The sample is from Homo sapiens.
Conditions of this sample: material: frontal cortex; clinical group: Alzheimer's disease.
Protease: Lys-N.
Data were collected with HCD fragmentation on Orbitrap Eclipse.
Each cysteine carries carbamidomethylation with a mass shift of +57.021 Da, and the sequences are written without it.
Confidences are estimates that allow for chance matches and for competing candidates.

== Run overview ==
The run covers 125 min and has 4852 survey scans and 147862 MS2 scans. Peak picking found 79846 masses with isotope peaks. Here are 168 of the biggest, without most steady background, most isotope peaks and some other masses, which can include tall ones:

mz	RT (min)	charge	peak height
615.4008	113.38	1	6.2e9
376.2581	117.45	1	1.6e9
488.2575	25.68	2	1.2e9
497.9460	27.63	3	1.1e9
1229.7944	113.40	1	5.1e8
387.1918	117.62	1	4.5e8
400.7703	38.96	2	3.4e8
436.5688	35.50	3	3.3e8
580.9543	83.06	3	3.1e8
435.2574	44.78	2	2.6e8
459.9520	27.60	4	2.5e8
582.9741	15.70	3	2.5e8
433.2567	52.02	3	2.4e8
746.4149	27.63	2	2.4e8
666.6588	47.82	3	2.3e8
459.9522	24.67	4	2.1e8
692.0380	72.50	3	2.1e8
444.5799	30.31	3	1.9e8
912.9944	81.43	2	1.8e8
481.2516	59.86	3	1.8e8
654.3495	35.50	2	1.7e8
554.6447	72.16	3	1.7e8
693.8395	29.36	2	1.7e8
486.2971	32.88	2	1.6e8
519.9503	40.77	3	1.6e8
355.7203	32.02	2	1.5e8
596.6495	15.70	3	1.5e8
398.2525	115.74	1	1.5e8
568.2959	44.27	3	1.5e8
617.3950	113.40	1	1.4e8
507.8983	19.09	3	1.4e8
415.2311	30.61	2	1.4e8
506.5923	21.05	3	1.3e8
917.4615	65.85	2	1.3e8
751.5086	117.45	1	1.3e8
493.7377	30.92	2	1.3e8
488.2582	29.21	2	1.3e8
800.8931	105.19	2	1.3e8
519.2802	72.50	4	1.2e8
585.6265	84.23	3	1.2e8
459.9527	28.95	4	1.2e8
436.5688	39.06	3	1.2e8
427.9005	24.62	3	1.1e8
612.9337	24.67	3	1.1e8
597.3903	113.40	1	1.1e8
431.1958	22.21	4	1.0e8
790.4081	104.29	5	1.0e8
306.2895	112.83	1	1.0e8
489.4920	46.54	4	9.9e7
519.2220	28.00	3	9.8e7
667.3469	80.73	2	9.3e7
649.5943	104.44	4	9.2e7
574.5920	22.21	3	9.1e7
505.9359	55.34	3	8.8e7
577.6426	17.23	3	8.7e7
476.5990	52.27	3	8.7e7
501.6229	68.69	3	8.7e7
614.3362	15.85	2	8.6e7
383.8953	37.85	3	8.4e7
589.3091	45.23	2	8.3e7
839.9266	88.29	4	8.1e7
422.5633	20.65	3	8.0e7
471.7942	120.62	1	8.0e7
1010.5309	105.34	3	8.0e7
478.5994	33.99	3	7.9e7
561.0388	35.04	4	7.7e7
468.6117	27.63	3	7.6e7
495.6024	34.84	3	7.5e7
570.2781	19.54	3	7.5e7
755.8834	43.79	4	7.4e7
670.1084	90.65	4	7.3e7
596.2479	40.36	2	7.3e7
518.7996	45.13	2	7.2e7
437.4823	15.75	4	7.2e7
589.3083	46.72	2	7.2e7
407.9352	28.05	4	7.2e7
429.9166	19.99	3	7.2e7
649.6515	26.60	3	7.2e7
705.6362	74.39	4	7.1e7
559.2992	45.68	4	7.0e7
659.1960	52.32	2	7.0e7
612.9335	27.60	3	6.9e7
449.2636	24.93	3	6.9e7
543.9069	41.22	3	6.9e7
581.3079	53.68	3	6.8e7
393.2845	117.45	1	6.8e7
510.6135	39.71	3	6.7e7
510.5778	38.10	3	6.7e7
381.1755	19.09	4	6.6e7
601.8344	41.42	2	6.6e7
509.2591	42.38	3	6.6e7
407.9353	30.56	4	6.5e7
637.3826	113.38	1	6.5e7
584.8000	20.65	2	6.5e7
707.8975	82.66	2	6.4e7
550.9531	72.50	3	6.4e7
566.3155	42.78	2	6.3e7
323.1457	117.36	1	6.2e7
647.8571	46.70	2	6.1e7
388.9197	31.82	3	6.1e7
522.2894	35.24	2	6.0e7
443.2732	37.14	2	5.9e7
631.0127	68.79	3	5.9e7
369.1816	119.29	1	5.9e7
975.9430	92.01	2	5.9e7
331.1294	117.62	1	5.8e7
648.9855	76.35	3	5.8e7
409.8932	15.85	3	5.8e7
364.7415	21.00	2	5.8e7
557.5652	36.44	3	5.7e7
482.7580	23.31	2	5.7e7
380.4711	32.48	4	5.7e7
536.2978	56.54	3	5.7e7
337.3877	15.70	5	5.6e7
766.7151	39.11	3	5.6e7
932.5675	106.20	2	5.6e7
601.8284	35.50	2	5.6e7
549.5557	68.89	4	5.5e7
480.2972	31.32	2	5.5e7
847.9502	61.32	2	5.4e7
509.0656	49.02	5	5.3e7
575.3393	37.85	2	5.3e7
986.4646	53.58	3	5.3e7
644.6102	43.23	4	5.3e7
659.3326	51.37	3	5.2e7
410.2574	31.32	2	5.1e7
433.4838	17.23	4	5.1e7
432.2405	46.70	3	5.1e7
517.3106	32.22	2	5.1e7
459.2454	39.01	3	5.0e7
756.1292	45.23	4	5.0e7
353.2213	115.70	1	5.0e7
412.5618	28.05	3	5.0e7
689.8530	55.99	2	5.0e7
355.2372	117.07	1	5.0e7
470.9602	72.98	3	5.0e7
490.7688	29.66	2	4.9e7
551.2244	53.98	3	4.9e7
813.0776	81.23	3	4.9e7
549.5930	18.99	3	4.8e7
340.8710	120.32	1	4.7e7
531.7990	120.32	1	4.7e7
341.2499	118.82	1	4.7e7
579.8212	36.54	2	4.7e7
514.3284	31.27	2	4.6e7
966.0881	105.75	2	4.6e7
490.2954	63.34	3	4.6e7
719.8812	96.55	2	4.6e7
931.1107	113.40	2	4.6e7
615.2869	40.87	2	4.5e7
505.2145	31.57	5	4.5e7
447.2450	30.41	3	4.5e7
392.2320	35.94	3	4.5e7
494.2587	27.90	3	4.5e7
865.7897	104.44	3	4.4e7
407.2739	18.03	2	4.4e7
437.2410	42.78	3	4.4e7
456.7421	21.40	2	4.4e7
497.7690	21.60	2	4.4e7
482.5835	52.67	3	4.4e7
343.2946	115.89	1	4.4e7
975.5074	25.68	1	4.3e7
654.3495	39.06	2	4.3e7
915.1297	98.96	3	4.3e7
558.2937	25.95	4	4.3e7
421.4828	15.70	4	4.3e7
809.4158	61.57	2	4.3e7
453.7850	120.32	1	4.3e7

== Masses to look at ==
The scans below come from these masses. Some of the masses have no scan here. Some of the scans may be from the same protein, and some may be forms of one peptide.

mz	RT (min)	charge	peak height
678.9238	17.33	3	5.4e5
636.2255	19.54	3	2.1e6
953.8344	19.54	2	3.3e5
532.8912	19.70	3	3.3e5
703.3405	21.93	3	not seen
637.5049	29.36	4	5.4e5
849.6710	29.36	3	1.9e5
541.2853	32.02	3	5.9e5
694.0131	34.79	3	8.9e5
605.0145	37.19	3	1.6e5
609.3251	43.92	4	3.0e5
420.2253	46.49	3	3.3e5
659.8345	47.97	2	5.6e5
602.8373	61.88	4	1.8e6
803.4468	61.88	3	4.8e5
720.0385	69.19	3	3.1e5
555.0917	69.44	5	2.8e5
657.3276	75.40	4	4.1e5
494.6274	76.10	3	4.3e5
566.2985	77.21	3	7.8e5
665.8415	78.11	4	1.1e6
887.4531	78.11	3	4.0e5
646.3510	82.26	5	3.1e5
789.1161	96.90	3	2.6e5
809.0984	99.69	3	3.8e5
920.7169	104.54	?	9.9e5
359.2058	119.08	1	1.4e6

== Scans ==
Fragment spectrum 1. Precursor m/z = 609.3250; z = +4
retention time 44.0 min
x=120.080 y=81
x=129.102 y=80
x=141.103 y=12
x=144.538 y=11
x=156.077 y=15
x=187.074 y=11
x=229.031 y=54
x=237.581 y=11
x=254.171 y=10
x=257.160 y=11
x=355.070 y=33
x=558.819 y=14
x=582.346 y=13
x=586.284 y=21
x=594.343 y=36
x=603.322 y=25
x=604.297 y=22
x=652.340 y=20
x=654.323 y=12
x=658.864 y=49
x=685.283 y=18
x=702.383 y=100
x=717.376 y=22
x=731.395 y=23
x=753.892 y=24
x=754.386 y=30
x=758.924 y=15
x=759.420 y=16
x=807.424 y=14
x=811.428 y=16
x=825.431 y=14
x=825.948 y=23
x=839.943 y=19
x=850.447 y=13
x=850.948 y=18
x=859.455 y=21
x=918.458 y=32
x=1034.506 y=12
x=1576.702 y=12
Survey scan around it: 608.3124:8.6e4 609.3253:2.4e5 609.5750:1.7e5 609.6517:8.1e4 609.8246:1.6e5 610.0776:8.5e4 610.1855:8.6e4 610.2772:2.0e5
Top candidate: KTASESISNLSEAGSIKKGEREL
Confidence: 90%
From: CAP-Gly domain-containing linker protein 1 (CLIP1, P30622)
Peak identities: 187.074 is internal GE, 558.819 is y10^2, 586.284 is b6-H2O, 594.343 is y11^2, 604.297 is b6, 658.864 is y12^2, 702.383 is y13^2, 717.376 is b7, 731.395 is y6, 758.924 is y14^2, 759.420 is y14^2 iso1, 807.424 is y15-NH3^2, 850.447 is y16-H2O^2, 850.948 is y16-NH3^2, 859.455 is y16^2, 918.458 is b9

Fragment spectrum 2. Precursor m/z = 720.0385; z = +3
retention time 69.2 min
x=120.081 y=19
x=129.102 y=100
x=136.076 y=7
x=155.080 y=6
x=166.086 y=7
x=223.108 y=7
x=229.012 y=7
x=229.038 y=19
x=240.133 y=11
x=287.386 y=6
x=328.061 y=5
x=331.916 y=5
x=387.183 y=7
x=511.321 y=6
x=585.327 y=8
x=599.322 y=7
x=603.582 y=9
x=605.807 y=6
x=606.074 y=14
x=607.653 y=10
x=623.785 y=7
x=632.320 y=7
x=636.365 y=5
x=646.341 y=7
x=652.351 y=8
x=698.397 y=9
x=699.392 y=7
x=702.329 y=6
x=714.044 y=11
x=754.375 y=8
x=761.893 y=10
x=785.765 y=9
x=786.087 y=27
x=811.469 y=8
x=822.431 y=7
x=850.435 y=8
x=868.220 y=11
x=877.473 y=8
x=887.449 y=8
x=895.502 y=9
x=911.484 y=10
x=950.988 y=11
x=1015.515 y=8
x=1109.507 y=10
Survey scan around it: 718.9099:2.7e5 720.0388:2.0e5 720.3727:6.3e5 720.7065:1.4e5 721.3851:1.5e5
Top candidate: KEEVVLLTHGDSVDKVADGF
Confidence: 99%
From: GMP synthase [glutamine-hydrolyzing] (GMPS, P49915)
Peak identities: 120.081 is immonium F, 166.086 is y1, 223.108 is y2, 240.133 is b2-H2O, 387.183 is b3, 585.327 is b5, 623.785 is y12^2, 646.341 is b12-NH3^2, 698.397 is b6, 714.044 is parent-H2O^3, 761.893 is b14^2, 850.435 is y8, 877.473 is y17-H2O^2, 895.502 is b8-NH3, 950.988 is y18^2, 1015.515 is y19^2, 1109.507 is y11

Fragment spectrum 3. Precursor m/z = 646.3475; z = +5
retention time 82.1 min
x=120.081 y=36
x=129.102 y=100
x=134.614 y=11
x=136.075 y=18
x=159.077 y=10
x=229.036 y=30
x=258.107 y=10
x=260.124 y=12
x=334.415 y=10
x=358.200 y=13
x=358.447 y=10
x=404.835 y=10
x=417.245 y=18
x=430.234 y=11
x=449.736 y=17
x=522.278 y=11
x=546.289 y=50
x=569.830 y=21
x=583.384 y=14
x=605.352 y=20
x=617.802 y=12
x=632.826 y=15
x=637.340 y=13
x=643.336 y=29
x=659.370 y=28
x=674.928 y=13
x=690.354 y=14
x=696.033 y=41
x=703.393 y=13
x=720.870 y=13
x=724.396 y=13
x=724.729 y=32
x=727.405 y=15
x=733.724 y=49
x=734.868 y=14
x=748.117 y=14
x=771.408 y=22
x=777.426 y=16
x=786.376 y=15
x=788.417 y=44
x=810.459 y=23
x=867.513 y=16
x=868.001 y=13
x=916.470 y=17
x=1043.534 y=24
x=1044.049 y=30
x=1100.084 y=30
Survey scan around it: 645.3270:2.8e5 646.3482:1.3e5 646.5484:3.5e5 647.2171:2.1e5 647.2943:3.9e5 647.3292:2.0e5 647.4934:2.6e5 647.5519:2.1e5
Top candidate: KTLLDTEDKLKGAREENSGLLQELEELR
Confidence: 90%
From: CAP-Gly domain-containing linker protein 1 (CLIP1, P30622)
Peak identities: 417.245 is y3, 449.736 is b8-H2O^2, 546.289 is y4, 659.370 is y5, 696.033 is b19^3, 733.724 is b20^3, 771.408 is b21^3, 788.417 is y6, 916.470 is b8, 1043.534 is b19^2, 1100.084 is b20^2

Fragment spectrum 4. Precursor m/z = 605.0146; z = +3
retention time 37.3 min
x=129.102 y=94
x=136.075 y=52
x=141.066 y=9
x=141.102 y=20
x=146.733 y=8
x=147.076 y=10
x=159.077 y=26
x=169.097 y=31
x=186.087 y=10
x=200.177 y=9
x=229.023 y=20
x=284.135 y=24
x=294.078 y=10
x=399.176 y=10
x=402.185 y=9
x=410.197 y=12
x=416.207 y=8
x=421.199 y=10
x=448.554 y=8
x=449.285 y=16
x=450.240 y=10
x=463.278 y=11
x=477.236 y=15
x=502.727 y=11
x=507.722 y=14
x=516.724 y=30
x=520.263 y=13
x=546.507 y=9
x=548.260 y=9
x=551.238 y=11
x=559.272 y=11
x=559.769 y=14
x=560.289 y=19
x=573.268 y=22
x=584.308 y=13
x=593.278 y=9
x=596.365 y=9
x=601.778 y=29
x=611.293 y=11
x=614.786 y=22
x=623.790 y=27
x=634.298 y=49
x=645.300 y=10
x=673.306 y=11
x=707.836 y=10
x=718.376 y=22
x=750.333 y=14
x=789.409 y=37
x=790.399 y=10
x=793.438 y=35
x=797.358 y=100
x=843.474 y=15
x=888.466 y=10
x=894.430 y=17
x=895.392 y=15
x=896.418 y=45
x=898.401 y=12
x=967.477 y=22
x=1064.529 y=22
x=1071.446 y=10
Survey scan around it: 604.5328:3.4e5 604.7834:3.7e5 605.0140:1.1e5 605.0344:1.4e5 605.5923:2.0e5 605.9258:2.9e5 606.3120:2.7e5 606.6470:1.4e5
Top candidate: KVVARSGNIVAGIANESK
Confidence: 90%
From: GMP synthase [glutamine-hydrolyzing] (GMPS, P49915)
Peak identities: 129.102 is y1-H2O, 200.177 is a2, 463.278 is b9^2, 477.236 is y4, 548.260 is y5, 718.376 is y7, 789.409 is y8, 793.438 is y16^2, 888.466 is y9

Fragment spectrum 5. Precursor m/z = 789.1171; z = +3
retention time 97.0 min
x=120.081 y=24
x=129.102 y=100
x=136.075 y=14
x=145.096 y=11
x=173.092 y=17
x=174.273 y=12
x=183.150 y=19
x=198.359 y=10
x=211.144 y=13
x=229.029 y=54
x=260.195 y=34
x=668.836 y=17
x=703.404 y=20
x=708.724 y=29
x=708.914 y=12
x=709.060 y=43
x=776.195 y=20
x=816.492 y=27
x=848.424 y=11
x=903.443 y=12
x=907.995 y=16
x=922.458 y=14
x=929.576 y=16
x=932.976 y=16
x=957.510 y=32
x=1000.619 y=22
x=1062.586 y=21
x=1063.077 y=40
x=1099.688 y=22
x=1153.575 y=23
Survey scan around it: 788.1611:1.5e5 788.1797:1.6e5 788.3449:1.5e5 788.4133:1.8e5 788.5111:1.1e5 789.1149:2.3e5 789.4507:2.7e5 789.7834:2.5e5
Top candidate: KLPIVNEDDELVAIIARTDLK
Confidence: 99%
From: Inosine-5'-monophosphate dehydrogenase 2 (IMPDH2, P12268)
Peak identities: 129.102 is y1-H2O, 260.195 is y2, 703.404 is y6, 708.724 is y19^3, 709.060 is y19^3 iso1, 816.492 is y7, 907.995 is y16^2, 929.576 is y8, 957.510 is y17^2, 1000.619 is y9, 1062.586 is y19^2, 1099.688 is y10, 1153.575 is b10

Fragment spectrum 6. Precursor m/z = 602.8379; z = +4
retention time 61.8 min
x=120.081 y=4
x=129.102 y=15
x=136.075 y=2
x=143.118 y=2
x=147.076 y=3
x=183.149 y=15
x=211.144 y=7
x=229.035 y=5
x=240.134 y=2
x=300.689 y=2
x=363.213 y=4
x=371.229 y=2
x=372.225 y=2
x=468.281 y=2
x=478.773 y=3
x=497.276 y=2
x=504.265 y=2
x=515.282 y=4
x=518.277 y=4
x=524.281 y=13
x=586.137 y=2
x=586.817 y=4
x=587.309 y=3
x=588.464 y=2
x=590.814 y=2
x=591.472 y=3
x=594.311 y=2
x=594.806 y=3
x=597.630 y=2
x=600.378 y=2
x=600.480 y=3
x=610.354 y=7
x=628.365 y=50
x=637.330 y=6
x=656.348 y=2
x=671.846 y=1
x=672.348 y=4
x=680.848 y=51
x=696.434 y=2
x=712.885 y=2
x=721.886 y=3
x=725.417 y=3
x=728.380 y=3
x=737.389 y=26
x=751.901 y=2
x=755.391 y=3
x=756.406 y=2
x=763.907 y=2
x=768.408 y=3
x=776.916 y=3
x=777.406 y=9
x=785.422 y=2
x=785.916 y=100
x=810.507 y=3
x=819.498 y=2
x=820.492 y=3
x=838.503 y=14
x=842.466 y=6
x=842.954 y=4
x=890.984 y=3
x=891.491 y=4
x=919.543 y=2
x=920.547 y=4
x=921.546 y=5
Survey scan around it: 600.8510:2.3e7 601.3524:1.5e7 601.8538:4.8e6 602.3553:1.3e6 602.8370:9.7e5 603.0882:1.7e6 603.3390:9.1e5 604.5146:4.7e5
Top candidate: KELGSLPLPLSTSEQRQQRLQ
Confidence: 99%
From: Syntaxin-12 (STX12, Q86Y82)
Peak identities: 147.076 is y1, 183.149 is internal LP-CO, 211.144 is internal LP, 240.134 is b2-H2O, 363.213 is b7^2, 371.229 is b3, 468.281 is b9^2, 478.773 is y7^2, 497.276 is b5-H2O, 515.282 is b5, 524.281 is y13^3, 610.354 is b6-H2O, 628.365 is b6, 637.330 is y10^2, 671.846 is y11-H2O^2, 680.848 is y11^2, 725.417 is b7, 728.380 is y12-H2O^2, 737.389 is y12^2, 776.916 is y13-H2O^2, 777.406 is y13-NH3^2, 785.916 is y13^2, 810.507 is a8, 820.492 is b8-H2O, 838.503 is b8, 842.466 is y14^2, 890.984 is y15^2, 891.491 is y15^2 iso1

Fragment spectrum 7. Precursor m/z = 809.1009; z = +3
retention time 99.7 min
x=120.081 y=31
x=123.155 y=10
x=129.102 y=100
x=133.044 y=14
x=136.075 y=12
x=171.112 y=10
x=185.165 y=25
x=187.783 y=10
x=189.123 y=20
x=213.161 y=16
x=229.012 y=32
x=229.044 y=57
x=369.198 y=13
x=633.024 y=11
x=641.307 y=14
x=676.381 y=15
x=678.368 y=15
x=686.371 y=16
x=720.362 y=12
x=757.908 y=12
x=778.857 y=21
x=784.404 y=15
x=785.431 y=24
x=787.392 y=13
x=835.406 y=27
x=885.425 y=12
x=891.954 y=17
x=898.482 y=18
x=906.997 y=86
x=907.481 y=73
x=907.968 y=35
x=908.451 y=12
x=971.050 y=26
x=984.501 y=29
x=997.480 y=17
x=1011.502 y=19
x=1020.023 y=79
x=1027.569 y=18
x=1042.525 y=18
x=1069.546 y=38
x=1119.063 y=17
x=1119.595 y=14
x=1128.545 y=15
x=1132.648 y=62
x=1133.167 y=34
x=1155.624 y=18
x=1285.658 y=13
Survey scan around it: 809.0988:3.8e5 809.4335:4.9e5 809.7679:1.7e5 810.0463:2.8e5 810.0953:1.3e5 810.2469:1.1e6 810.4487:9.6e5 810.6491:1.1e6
Top candidate: KTLVDEVQELEAKSQDPGAVVLG
Confidence: 90%
From: Phospholipid-transporting ATPase IA (ATP8A1, Q9Y2Q0)
Peak identities: 171.112 is y2-H2O, 189.123 is y2, 678.368 is b12^2, 686.371 is b6, 785.431 is b7, 984.501 is b18^2, 1011.502 is b19-NH3^2, 1020.023 is b19^2, 1042.525 is b9, 1069.546 is b20^2, 1155.624 is b10

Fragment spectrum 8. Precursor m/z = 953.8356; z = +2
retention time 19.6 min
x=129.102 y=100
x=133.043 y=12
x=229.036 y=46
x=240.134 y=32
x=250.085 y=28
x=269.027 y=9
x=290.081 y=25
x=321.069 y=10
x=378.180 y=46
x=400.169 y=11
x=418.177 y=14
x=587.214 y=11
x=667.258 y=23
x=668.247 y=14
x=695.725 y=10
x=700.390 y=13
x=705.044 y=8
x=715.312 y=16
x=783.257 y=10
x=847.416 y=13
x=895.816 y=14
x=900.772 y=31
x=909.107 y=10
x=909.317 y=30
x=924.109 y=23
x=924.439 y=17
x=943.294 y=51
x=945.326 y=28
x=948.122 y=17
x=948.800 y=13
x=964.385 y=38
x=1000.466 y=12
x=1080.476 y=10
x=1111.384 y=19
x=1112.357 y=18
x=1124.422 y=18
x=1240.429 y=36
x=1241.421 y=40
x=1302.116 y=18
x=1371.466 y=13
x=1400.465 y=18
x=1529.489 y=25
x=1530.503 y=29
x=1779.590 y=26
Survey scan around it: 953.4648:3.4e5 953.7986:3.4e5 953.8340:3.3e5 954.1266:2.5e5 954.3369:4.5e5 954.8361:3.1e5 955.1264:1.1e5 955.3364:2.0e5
Top candidate: KSCCSCCPAECEKCA
Confidence: 99%
From: Metallothionein-3 (MT3, P25713)
Peak identities: 133.043 is immonium C(cam), 250.085 is y2, 378.180 is y3, 400.169 is internal CEK-H2O, 418.177 is internal CEK, 587.214 is internal PAECE, 667.258 is y5, 715.312 is internal PAECEK, 783.257 is b6, 909.317 is b14^2, 943.294 is b7, 945.326 is parent-NH3^2, 964.385 is y8, 1111.384 is b9, 1124.422 is y9, 1240.429 is b10, 1371.466 is y11, 1400.465 is b11, 1529.489 is b12, 1530.503 is b12 iso1

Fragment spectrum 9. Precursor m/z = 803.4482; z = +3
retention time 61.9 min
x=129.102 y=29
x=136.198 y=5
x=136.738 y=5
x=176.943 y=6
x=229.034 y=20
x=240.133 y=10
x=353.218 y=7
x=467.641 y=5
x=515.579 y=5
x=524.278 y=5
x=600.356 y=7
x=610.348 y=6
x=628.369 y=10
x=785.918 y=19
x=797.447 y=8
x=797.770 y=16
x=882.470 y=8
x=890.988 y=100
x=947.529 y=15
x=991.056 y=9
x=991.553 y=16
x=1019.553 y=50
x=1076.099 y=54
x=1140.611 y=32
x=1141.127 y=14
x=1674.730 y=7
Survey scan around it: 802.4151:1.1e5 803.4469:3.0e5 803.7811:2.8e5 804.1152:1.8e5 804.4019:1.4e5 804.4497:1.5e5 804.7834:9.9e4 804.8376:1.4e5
The same neutral mass as scan 6, at another charge and at about the same time. Recurring here: scan 6's b6, y13^2 and y15^2.
Top candidate: KELGSLPLPLSTSEQRQQRLQ
Confidence: 90%
From: Syntaxin-12 (STX12, Q86Y82)
Peak identities: 240.133 is b2-H2O, 353.218 is b3-H2O, 628.369 is b6, 785.918 is y13^2, 797.447 is parent-H2O^3, 797.770 is parent-NH3^3, 882.470 is y15-NH3^2, 890.988 is y15^2, 947.529 is y16^2, 991.056 is y17^2, 991.553 is y17^2 iso1, 1019.553 is y18^2, 1076.099 is y19^2, 1140.611 is y20^2

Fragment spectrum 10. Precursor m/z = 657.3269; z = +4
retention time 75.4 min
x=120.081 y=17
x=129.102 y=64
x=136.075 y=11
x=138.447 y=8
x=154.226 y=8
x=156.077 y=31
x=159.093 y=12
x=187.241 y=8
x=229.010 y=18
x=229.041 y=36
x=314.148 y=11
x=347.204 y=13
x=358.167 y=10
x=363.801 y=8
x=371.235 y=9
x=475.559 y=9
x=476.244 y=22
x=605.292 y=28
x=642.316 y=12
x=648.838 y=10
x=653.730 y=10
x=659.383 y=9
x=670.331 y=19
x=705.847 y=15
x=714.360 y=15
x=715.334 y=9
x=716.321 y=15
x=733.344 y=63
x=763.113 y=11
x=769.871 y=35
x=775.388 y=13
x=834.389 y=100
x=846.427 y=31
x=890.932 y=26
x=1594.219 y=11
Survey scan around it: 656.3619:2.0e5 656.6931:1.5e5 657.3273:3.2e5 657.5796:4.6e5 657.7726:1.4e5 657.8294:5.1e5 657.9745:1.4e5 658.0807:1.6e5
Top candidate: KELSSTEAQLHDAQELLQEETRA
Confidence: 99%
From: Myosin-14 (MYH14, Q7Z406)
Peak identities: 347.204 is y3, 358.167 is y6-H2O^2, 371.235 is b3, 476.244 is y4, 605.292 is y5, 670.331 is b12^2, 705.847 is b13^2, 715.334 is y6-H2O, 716.321 is y6-NH3, 733.344 is y6, 769.871 is b14^2, 775.388 is b7, 834.389 is b15^2, 846.427 is b8, 890.932 is b16^2

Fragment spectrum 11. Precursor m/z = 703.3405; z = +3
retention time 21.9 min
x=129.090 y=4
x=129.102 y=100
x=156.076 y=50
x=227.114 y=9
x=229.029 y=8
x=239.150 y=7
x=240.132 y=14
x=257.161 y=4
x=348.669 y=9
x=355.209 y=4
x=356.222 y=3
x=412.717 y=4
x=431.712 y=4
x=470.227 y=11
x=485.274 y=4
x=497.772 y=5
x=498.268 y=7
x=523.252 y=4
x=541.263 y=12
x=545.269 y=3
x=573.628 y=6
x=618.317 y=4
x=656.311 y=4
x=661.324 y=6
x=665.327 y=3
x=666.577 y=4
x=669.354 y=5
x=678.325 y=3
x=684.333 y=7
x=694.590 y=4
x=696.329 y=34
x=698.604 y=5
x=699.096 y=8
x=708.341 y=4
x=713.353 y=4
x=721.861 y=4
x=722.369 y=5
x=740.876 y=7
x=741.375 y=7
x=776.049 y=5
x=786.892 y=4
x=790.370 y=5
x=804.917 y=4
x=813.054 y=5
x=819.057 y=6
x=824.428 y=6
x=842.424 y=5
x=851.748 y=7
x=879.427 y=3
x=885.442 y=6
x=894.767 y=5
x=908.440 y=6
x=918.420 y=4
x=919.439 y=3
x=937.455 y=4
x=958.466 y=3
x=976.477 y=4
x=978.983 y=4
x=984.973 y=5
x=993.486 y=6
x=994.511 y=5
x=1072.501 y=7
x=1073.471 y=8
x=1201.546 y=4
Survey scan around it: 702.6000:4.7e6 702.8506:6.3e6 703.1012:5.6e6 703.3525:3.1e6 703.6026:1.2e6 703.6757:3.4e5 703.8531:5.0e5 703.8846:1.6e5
Top candidate: KAQHQDPGLGGTQEGARGEAT
Confidence: 90%
From: DnaJ homolog subfamily B member 2 (DNAJB2, P25686)
Peak identities: 431.712 is b8^2, 545.269 is b11^2, 661.324 is y7, 708.341 is b6, 790.370 is y8, 918.420 is y9, 958.466 is b9-NH3, 1072.501 is b11-NH3

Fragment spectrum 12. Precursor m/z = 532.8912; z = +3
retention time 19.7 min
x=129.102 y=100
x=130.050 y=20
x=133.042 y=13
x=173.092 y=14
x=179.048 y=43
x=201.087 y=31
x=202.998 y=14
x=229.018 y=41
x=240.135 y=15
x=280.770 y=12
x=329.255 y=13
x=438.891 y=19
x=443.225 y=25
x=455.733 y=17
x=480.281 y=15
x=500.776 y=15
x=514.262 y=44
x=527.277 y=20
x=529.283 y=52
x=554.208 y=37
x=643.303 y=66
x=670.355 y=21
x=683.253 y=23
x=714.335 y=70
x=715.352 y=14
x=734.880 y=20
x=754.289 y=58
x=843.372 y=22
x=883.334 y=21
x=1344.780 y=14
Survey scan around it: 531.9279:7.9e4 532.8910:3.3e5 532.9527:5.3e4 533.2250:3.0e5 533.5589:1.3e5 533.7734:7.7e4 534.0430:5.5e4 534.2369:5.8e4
Top candidate: KGGEAAEAEAEKCSC
Confidence: 99%
From: Metallothionein-3 (MT3, P25713)
Peak identities: 133.042 is immonium C(cam), 173.092 is internal EA-CO, 179.048 is y1, 201.087 is internal EA, 443.225 is b5, 514.262 is b6, 554.208 is y4, 643.303 is b7, 683.253 is y5, 714.335 is b8, 754.289 is y6, 843.372 is b9, 883.334 is y7

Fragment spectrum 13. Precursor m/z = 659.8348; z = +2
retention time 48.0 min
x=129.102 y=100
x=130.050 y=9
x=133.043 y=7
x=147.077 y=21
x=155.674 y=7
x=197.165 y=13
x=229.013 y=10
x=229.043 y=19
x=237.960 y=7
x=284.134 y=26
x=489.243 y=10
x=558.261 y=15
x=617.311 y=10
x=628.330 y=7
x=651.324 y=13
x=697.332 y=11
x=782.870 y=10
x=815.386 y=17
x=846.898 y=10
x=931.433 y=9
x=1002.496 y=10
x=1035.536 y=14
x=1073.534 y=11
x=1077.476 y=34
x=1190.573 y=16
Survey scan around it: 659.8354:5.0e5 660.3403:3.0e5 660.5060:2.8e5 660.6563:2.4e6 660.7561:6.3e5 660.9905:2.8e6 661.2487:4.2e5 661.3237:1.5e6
Top candidate: KLFDSTTLEHQ
Confidence: 99%
From: Eukaryotic translation initiation factor 3 subunit I (EIF3I, Q13347)
Peak identities: 130.050 is y1-NH3, 147.077 is y1, 284.134 is y2, 651.324 is parent-NH3^2, 815.386 is y7, 1035.536 is b9, 1077.476 is y9, 1190.573 is y10

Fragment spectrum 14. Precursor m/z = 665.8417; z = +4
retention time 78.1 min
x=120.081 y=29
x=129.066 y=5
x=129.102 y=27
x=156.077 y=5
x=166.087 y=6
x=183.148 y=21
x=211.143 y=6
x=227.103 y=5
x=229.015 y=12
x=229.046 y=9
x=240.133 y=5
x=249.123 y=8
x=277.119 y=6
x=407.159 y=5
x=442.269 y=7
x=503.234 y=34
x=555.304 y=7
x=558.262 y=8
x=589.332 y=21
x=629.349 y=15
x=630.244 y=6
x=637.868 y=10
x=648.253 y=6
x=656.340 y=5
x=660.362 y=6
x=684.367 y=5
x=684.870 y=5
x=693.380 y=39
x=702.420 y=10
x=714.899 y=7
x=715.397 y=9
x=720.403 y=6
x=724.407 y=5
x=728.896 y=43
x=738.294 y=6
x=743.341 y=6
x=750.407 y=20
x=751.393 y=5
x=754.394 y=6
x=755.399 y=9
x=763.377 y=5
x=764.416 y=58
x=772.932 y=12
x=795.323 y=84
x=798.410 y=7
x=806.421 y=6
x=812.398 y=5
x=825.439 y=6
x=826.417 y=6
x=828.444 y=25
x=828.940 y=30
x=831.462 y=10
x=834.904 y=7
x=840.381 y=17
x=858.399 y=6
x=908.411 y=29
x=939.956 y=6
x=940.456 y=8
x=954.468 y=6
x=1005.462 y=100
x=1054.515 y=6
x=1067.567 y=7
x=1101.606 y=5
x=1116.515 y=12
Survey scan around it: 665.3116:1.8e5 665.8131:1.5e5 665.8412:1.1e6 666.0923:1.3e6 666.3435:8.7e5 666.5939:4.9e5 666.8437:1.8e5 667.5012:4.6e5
Top candidate: KELAFLEAARQQAAQPLGERDGDF
Confidence: 99%
From: Ethanolamine-phosphate cytidylyltransferase (PCYT2, Q99447)
Peak identities: 120.081 is immonium F, 166.087 is y1, 183.148 is internal PL-CO, 211.143 is internal PL, 240.133 is b2-H2O, 442.269 is b4, 503.234 is y9^2, 558.262 is y10-H2O^2, 589.332 is b5, 629.349 is b11^2, 684.367 is b12-H2O^2, 684.870 is b12-NH3^2, 693.380 is b12^2, 702.420 is b6, 728.896 is b13^2, 738.294 is y6, 755.399 is b14-H2O^2, 764.416 is b14^2, 795.323 is y7, 828.444 is b15^2, 828.940 is b15^2 iso1, 831.462 is b7, 908.411 is y8, 1005.462 is y9

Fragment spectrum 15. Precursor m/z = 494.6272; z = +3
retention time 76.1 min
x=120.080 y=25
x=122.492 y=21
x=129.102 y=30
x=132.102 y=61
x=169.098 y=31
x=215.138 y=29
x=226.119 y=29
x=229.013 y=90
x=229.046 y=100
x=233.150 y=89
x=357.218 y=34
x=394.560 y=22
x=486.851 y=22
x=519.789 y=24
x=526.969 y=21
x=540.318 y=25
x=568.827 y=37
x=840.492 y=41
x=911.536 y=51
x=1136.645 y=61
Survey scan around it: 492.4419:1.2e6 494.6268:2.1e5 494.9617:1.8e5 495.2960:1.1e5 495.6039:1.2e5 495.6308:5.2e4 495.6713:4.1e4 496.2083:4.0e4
Top candidate: KREDLVVAPAGITL
Confidence: 90%
From: Inosine-5'-monophosphate dehydrogenase 2 (IMPDH2, P12268)
Peak identities: 132.102 is y1, 169.098 is internal AP, 215.138 is y2-H2O, 226.119 is internal PAG, 233.150 is y2, 540.318 is b10^2, 568.827 is b11^2, 840.492 is b7, 911.536 is b8, 1136.645 is b11

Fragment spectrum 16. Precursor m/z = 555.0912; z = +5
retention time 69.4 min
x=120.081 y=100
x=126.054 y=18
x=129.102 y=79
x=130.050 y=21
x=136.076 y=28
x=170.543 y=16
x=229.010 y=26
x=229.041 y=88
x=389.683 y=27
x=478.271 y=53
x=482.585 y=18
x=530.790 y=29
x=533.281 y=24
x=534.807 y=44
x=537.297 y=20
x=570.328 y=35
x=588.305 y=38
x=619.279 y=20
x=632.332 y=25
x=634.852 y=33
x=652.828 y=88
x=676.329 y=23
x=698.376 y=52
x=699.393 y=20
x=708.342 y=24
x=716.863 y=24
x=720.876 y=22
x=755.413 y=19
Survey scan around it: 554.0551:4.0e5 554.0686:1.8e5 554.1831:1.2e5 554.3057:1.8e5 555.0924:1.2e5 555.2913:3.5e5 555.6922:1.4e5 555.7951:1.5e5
Top candidate: KSLREAQAALAEAQEDLESERVART
Confidence: 90%
From: Myosin-14 (MYH14, Q7Z406)
Peak identities: 478.271 is b9^2, 530.790 is y9^2, 534.807 is b10^2, 570.328 is b11^2, 588.305 is y10^2, 634.852 is b12^2, 652.828 is y11^2, 708.342 is y12-NH3^2, 716.863 is y12^2

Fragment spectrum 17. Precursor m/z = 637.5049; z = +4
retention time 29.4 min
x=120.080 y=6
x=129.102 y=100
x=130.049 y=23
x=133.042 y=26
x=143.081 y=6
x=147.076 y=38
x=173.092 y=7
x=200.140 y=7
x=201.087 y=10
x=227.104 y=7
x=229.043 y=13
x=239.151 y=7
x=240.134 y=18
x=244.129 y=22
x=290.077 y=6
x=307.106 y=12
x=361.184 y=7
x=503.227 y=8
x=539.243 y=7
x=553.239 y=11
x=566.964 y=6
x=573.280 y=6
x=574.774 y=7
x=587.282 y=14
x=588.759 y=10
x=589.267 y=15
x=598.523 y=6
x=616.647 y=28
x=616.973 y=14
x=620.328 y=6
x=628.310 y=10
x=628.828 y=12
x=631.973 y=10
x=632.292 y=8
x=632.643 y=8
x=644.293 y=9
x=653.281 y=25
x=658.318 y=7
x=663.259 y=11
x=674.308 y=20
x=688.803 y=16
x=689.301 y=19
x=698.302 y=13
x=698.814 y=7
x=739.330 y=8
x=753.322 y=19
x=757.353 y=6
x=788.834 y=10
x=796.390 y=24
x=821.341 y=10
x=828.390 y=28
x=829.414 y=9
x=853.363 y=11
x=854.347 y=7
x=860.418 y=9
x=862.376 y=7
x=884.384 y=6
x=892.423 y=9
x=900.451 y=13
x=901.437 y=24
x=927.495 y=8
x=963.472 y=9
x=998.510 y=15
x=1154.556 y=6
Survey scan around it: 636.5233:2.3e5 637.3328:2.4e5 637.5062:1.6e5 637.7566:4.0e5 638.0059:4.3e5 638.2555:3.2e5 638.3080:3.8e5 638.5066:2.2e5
Top candidate: KDCVCKGGEAAEAEAEKCSCCQ
Confidence: 99%
From: Metallothionein-3 (MT3, P25713)
Peak identities: 130.049 is y1-NH3, 133.042 is immonium C(cam), 147.076 is y1, 227.104 is b2-NH3, 244.129 is b2, 290.077 is y2-NH3, 307.106 is y2, 503.227 is b4, 553.239 is b10^2, 588.759 is b11^2, 653.281 is b12^2, 663.259 is b5, 688.803 is b13^2, 689.301 is b13^2 iso1, 753.322 is b14^2, 788.834 is b15^2, 853.363 is b16^2
Probably co-isolated: KQFLSETEKM[Oxidation]SPEDRA (3+), giving 361.184 is y3, 674.308 is y6, 821.341 is y7, 963.472 is b8

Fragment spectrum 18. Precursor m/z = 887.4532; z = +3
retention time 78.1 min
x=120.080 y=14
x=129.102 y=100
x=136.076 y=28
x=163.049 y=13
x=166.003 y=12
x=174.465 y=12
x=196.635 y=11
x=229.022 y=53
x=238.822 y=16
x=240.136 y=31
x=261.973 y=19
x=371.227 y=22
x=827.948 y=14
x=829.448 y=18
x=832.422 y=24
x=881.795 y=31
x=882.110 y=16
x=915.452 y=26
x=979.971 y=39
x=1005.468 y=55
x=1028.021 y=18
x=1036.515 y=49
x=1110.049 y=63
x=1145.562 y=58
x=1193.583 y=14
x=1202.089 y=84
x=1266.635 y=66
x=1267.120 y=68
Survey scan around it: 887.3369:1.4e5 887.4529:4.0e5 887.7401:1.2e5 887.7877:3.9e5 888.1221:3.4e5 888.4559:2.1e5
Top candidate: KELAFLEAARQQAAQPLGERDGDF
Confidence: 90%
From: Ethanolamine-phosphate cytidylyltransferase (PCYT2, Q99447)
Peak identities: 120.080 is immonium F, 240.136 is b2-H2O, 371.227 is b3, 915.452 is y17^2, 979.971 is y18^2, 1005.468 is y9, 1036.515 is y19^2, 1110.049 is y20^2, 1145.562 is y21^2, 1193.583 is y22-NH3^2, 1266.635 is y23^2

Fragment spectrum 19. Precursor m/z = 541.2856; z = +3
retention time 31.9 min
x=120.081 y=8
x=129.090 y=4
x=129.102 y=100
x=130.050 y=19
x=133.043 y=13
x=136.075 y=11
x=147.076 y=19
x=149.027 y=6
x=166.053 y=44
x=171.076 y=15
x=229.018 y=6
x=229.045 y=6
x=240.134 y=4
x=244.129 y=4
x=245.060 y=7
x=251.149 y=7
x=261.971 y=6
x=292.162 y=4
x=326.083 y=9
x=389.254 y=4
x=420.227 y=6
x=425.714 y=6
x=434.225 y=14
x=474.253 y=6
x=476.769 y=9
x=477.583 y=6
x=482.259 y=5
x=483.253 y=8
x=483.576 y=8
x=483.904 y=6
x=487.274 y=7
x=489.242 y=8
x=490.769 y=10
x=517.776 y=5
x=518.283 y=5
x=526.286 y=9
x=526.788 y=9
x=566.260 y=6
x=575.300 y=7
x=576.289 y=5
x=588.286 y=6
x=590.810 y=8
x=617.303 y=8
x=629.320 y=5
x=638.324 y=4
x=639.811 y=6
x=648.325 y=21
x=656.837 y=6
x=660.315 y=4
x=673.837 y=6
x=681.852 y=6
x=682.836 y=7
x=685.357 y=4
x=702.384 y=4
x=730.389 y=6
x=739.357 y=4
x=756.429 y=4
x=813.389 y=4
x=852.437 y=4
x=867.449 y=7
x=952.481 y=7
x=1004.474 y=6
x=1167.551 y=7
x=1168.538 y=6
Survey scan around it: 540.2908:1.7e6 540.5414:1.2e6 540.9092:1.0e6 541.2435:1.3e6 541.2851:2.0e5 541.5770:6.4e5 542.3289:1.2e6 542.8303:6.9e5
Top candidate: KFIKDADEEKASLQ
Confidence: 90%
From: CAP-Gly domain-containing linker protein 1 (CLIP1, P30622)
Peak identities: 120.081 is immonium F, 130.050 is y1-NH3, 147.076 is y1, 389.254 is b3, 474.253 is b8^2, 617.303 is y11^2, 629.320 is b11-H2O^2, 638.324 is b11^2, 673.837 is y12^2, 681.852 is b12^2

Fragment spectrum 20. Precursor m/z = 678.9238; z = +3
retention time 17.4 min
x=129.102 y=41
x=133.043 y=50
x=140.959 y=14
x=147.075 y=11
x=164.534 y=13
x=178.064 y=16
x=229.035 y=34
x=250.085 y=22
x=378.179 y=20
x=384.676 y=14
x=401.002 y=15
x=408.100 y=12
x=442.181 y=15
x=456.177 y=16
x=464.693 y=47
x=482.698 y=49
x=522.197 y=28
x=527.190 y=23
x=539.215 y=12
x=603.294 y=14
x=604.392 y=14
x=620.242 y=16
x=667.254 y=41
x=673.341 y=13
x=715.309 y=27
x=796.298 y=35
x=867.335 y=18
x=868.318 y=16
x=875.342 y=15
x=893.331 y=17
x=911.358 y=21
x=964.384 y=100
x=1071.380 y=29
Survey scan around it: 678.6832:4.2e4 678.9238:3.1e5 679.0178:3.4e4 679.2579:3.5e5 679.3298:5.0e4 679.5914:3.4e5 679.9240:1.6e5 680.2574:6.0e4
Relative to scan 8, this peptide measures about 128.09 Da heavier. Recurring here: that scan's y2, y3, y5 and y8. Shifted by that mass: scan 8's b6 to 911.358 (b7 here), b7 to 1071.380 (b8 here).
Top candidate: KKSCCSCCPAECEKCA
Confidence: 99%
From: Metallothionein-3 (MT3, P25713)
Peak identities: 129.102 is b2^2, 133.043 is immonium C(cam), 250.085 is y2, 378.179 is y3, 408.100 is internal SCC, 456.177 is b7^2, 482.698 is y8^2, 527.190 is b8-H2O^2, 620.242 is b10^2, 667.254 is y5, 715.309 is internal PAECEK, 796.298 is y6, 867.335 is y7, 893.331 is b14^2, 911.358 is b7, 964.384 is y8, 1071.380 is b8

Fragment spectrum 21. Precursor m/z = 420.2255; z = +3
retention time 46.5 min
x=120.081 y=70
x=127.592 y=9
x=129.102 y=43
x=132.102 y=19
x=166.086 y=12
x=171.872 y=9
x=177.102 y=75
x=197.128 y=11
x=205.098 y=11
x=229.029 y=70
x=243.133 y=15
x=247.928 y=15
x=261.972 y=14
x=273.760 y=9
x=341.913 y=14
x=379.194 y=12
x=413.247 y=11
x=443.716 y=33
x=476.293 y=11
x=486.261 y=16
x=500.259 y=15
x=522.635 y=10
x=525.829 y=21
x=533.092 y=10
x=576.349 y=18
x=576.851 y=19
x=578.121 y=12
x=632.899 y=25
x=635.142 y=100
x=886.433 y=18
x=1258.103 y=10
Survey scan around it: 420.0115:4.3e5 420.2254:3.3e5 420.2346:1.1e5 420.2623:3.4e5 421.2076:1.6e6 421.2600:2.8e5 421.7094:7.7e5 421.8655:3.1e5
Top candidate: KERDVEELQL
Confidence: 90%
From: CAP-Gly domain-containing linker protein 1 (CLIP1, P30622)
Peak identities: 132.102 is y1, 243.133 is y2-NH3, 379.194 is b6^2, 443.716 is b7^2, 500.259 is b8^2, 886.433 is b7

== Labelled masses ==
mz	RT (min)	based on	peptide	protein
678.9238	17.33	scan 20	KKSCCSCCPAECEKCA	MT3
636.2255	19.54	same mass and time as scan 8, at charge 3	KSCCSCCPAECEKCA	MT3
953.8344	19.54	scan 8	KSCCSCCPAECEKCA	MT3
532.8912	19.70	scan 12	KGGEAAEAEAEKCSC	MT3
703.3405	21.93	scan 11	KAQHQDPGLGGTQEGARGEAT	DNAJB2
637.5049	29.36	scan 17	KDCVCKGGEAAEAEAEKCSCCQ	MT3
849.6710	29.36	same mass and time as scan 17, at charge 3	KDCVCKGGEAAEAEAEKCSCCQ	MT3
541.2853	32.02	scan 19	KFIKDADEEKASLQ	CLIP1
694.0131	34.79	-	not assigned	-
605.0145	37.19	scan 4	KVVARSGNIVAGIANESK	GMPS
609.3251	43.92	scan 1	KTASESISNLSEAGSIKKGEREL	CLIP1
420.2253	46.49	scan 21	KERDVEELQL	CLIP1
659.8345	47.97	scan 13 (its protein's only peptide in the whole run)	KLFDSTTLEHQ	EIF3I (rests on one peptide)
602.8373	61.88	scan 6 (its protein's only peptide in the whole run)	KELGSLPLPLSTSEQRQQRLQ	STX12 (rests on one peptide)
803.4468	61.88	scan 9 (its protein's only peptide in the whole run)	KELGSLPLPLSTSEQRQQRLQ	STX12 (rests on one peptide)
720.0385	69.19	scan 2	KEEVVLLTHGDSVDKVADGF	GMPS
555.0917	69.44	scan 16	KSLREAQAALAEAQEDLESERVART	MYH14
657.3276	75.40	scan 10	KELSSTEAQLHDAQELLQEETRA	MYH14
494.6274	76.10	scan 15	KREDLVVAPAGITL	IMPDH2
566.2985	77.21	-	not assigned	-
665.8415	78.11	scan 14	KELAFLEAARQQAAQPLGERDGDF	PCYT2
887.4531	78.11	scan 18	KELAFLEAARQQAAQPLGERDGDF	PCYT2
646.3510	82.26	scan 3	KTLLDTEDKLKGAREENSGLLQELEELR	CLIP1
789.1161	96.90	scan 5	KLPIVNEDDELVAIIARTDLK	IMPDH2
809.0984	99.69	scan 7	KTLVDEVQELEAKSQDPGAVVLG	ATP8A1
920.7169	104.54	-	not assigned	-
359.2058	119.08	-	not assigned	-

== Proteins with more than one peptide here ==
- Scans 1, 3, 19 and 21: 4 peptides of CAP-Gly domain-containing linker protein 1 (CLIP1, P30622). These scans cover residues 190-212, 954-963, 1049-1076 and 1219-1232 of its 1438 residues.
- Scans 2 and 4: 2 peptides of GMP synthase [glutamine-hydrolyzing] (GMPS, P49915). These scans cover residues 145-182 of its 693 residues.
- Scans 5 and 15: 2 peptides of Inosine-5'-monophosphate dehydrogenase 2 (IMPDH2, P12268). These scans cover residues 181-194 and 208-228 of its 514 residues.
- Scans 8, 12, 17 and 20: 4 peptides of Metallothionein-3 (MT3, P25713). These scans cover residues 31-68 of its 68 residues.
- Scans 10 and 16: 2 peptides of Myosin-14 (MYH14, Q7Z406). These scans cover residues 1128-1152 and 1325-1347 of its 1995 residues.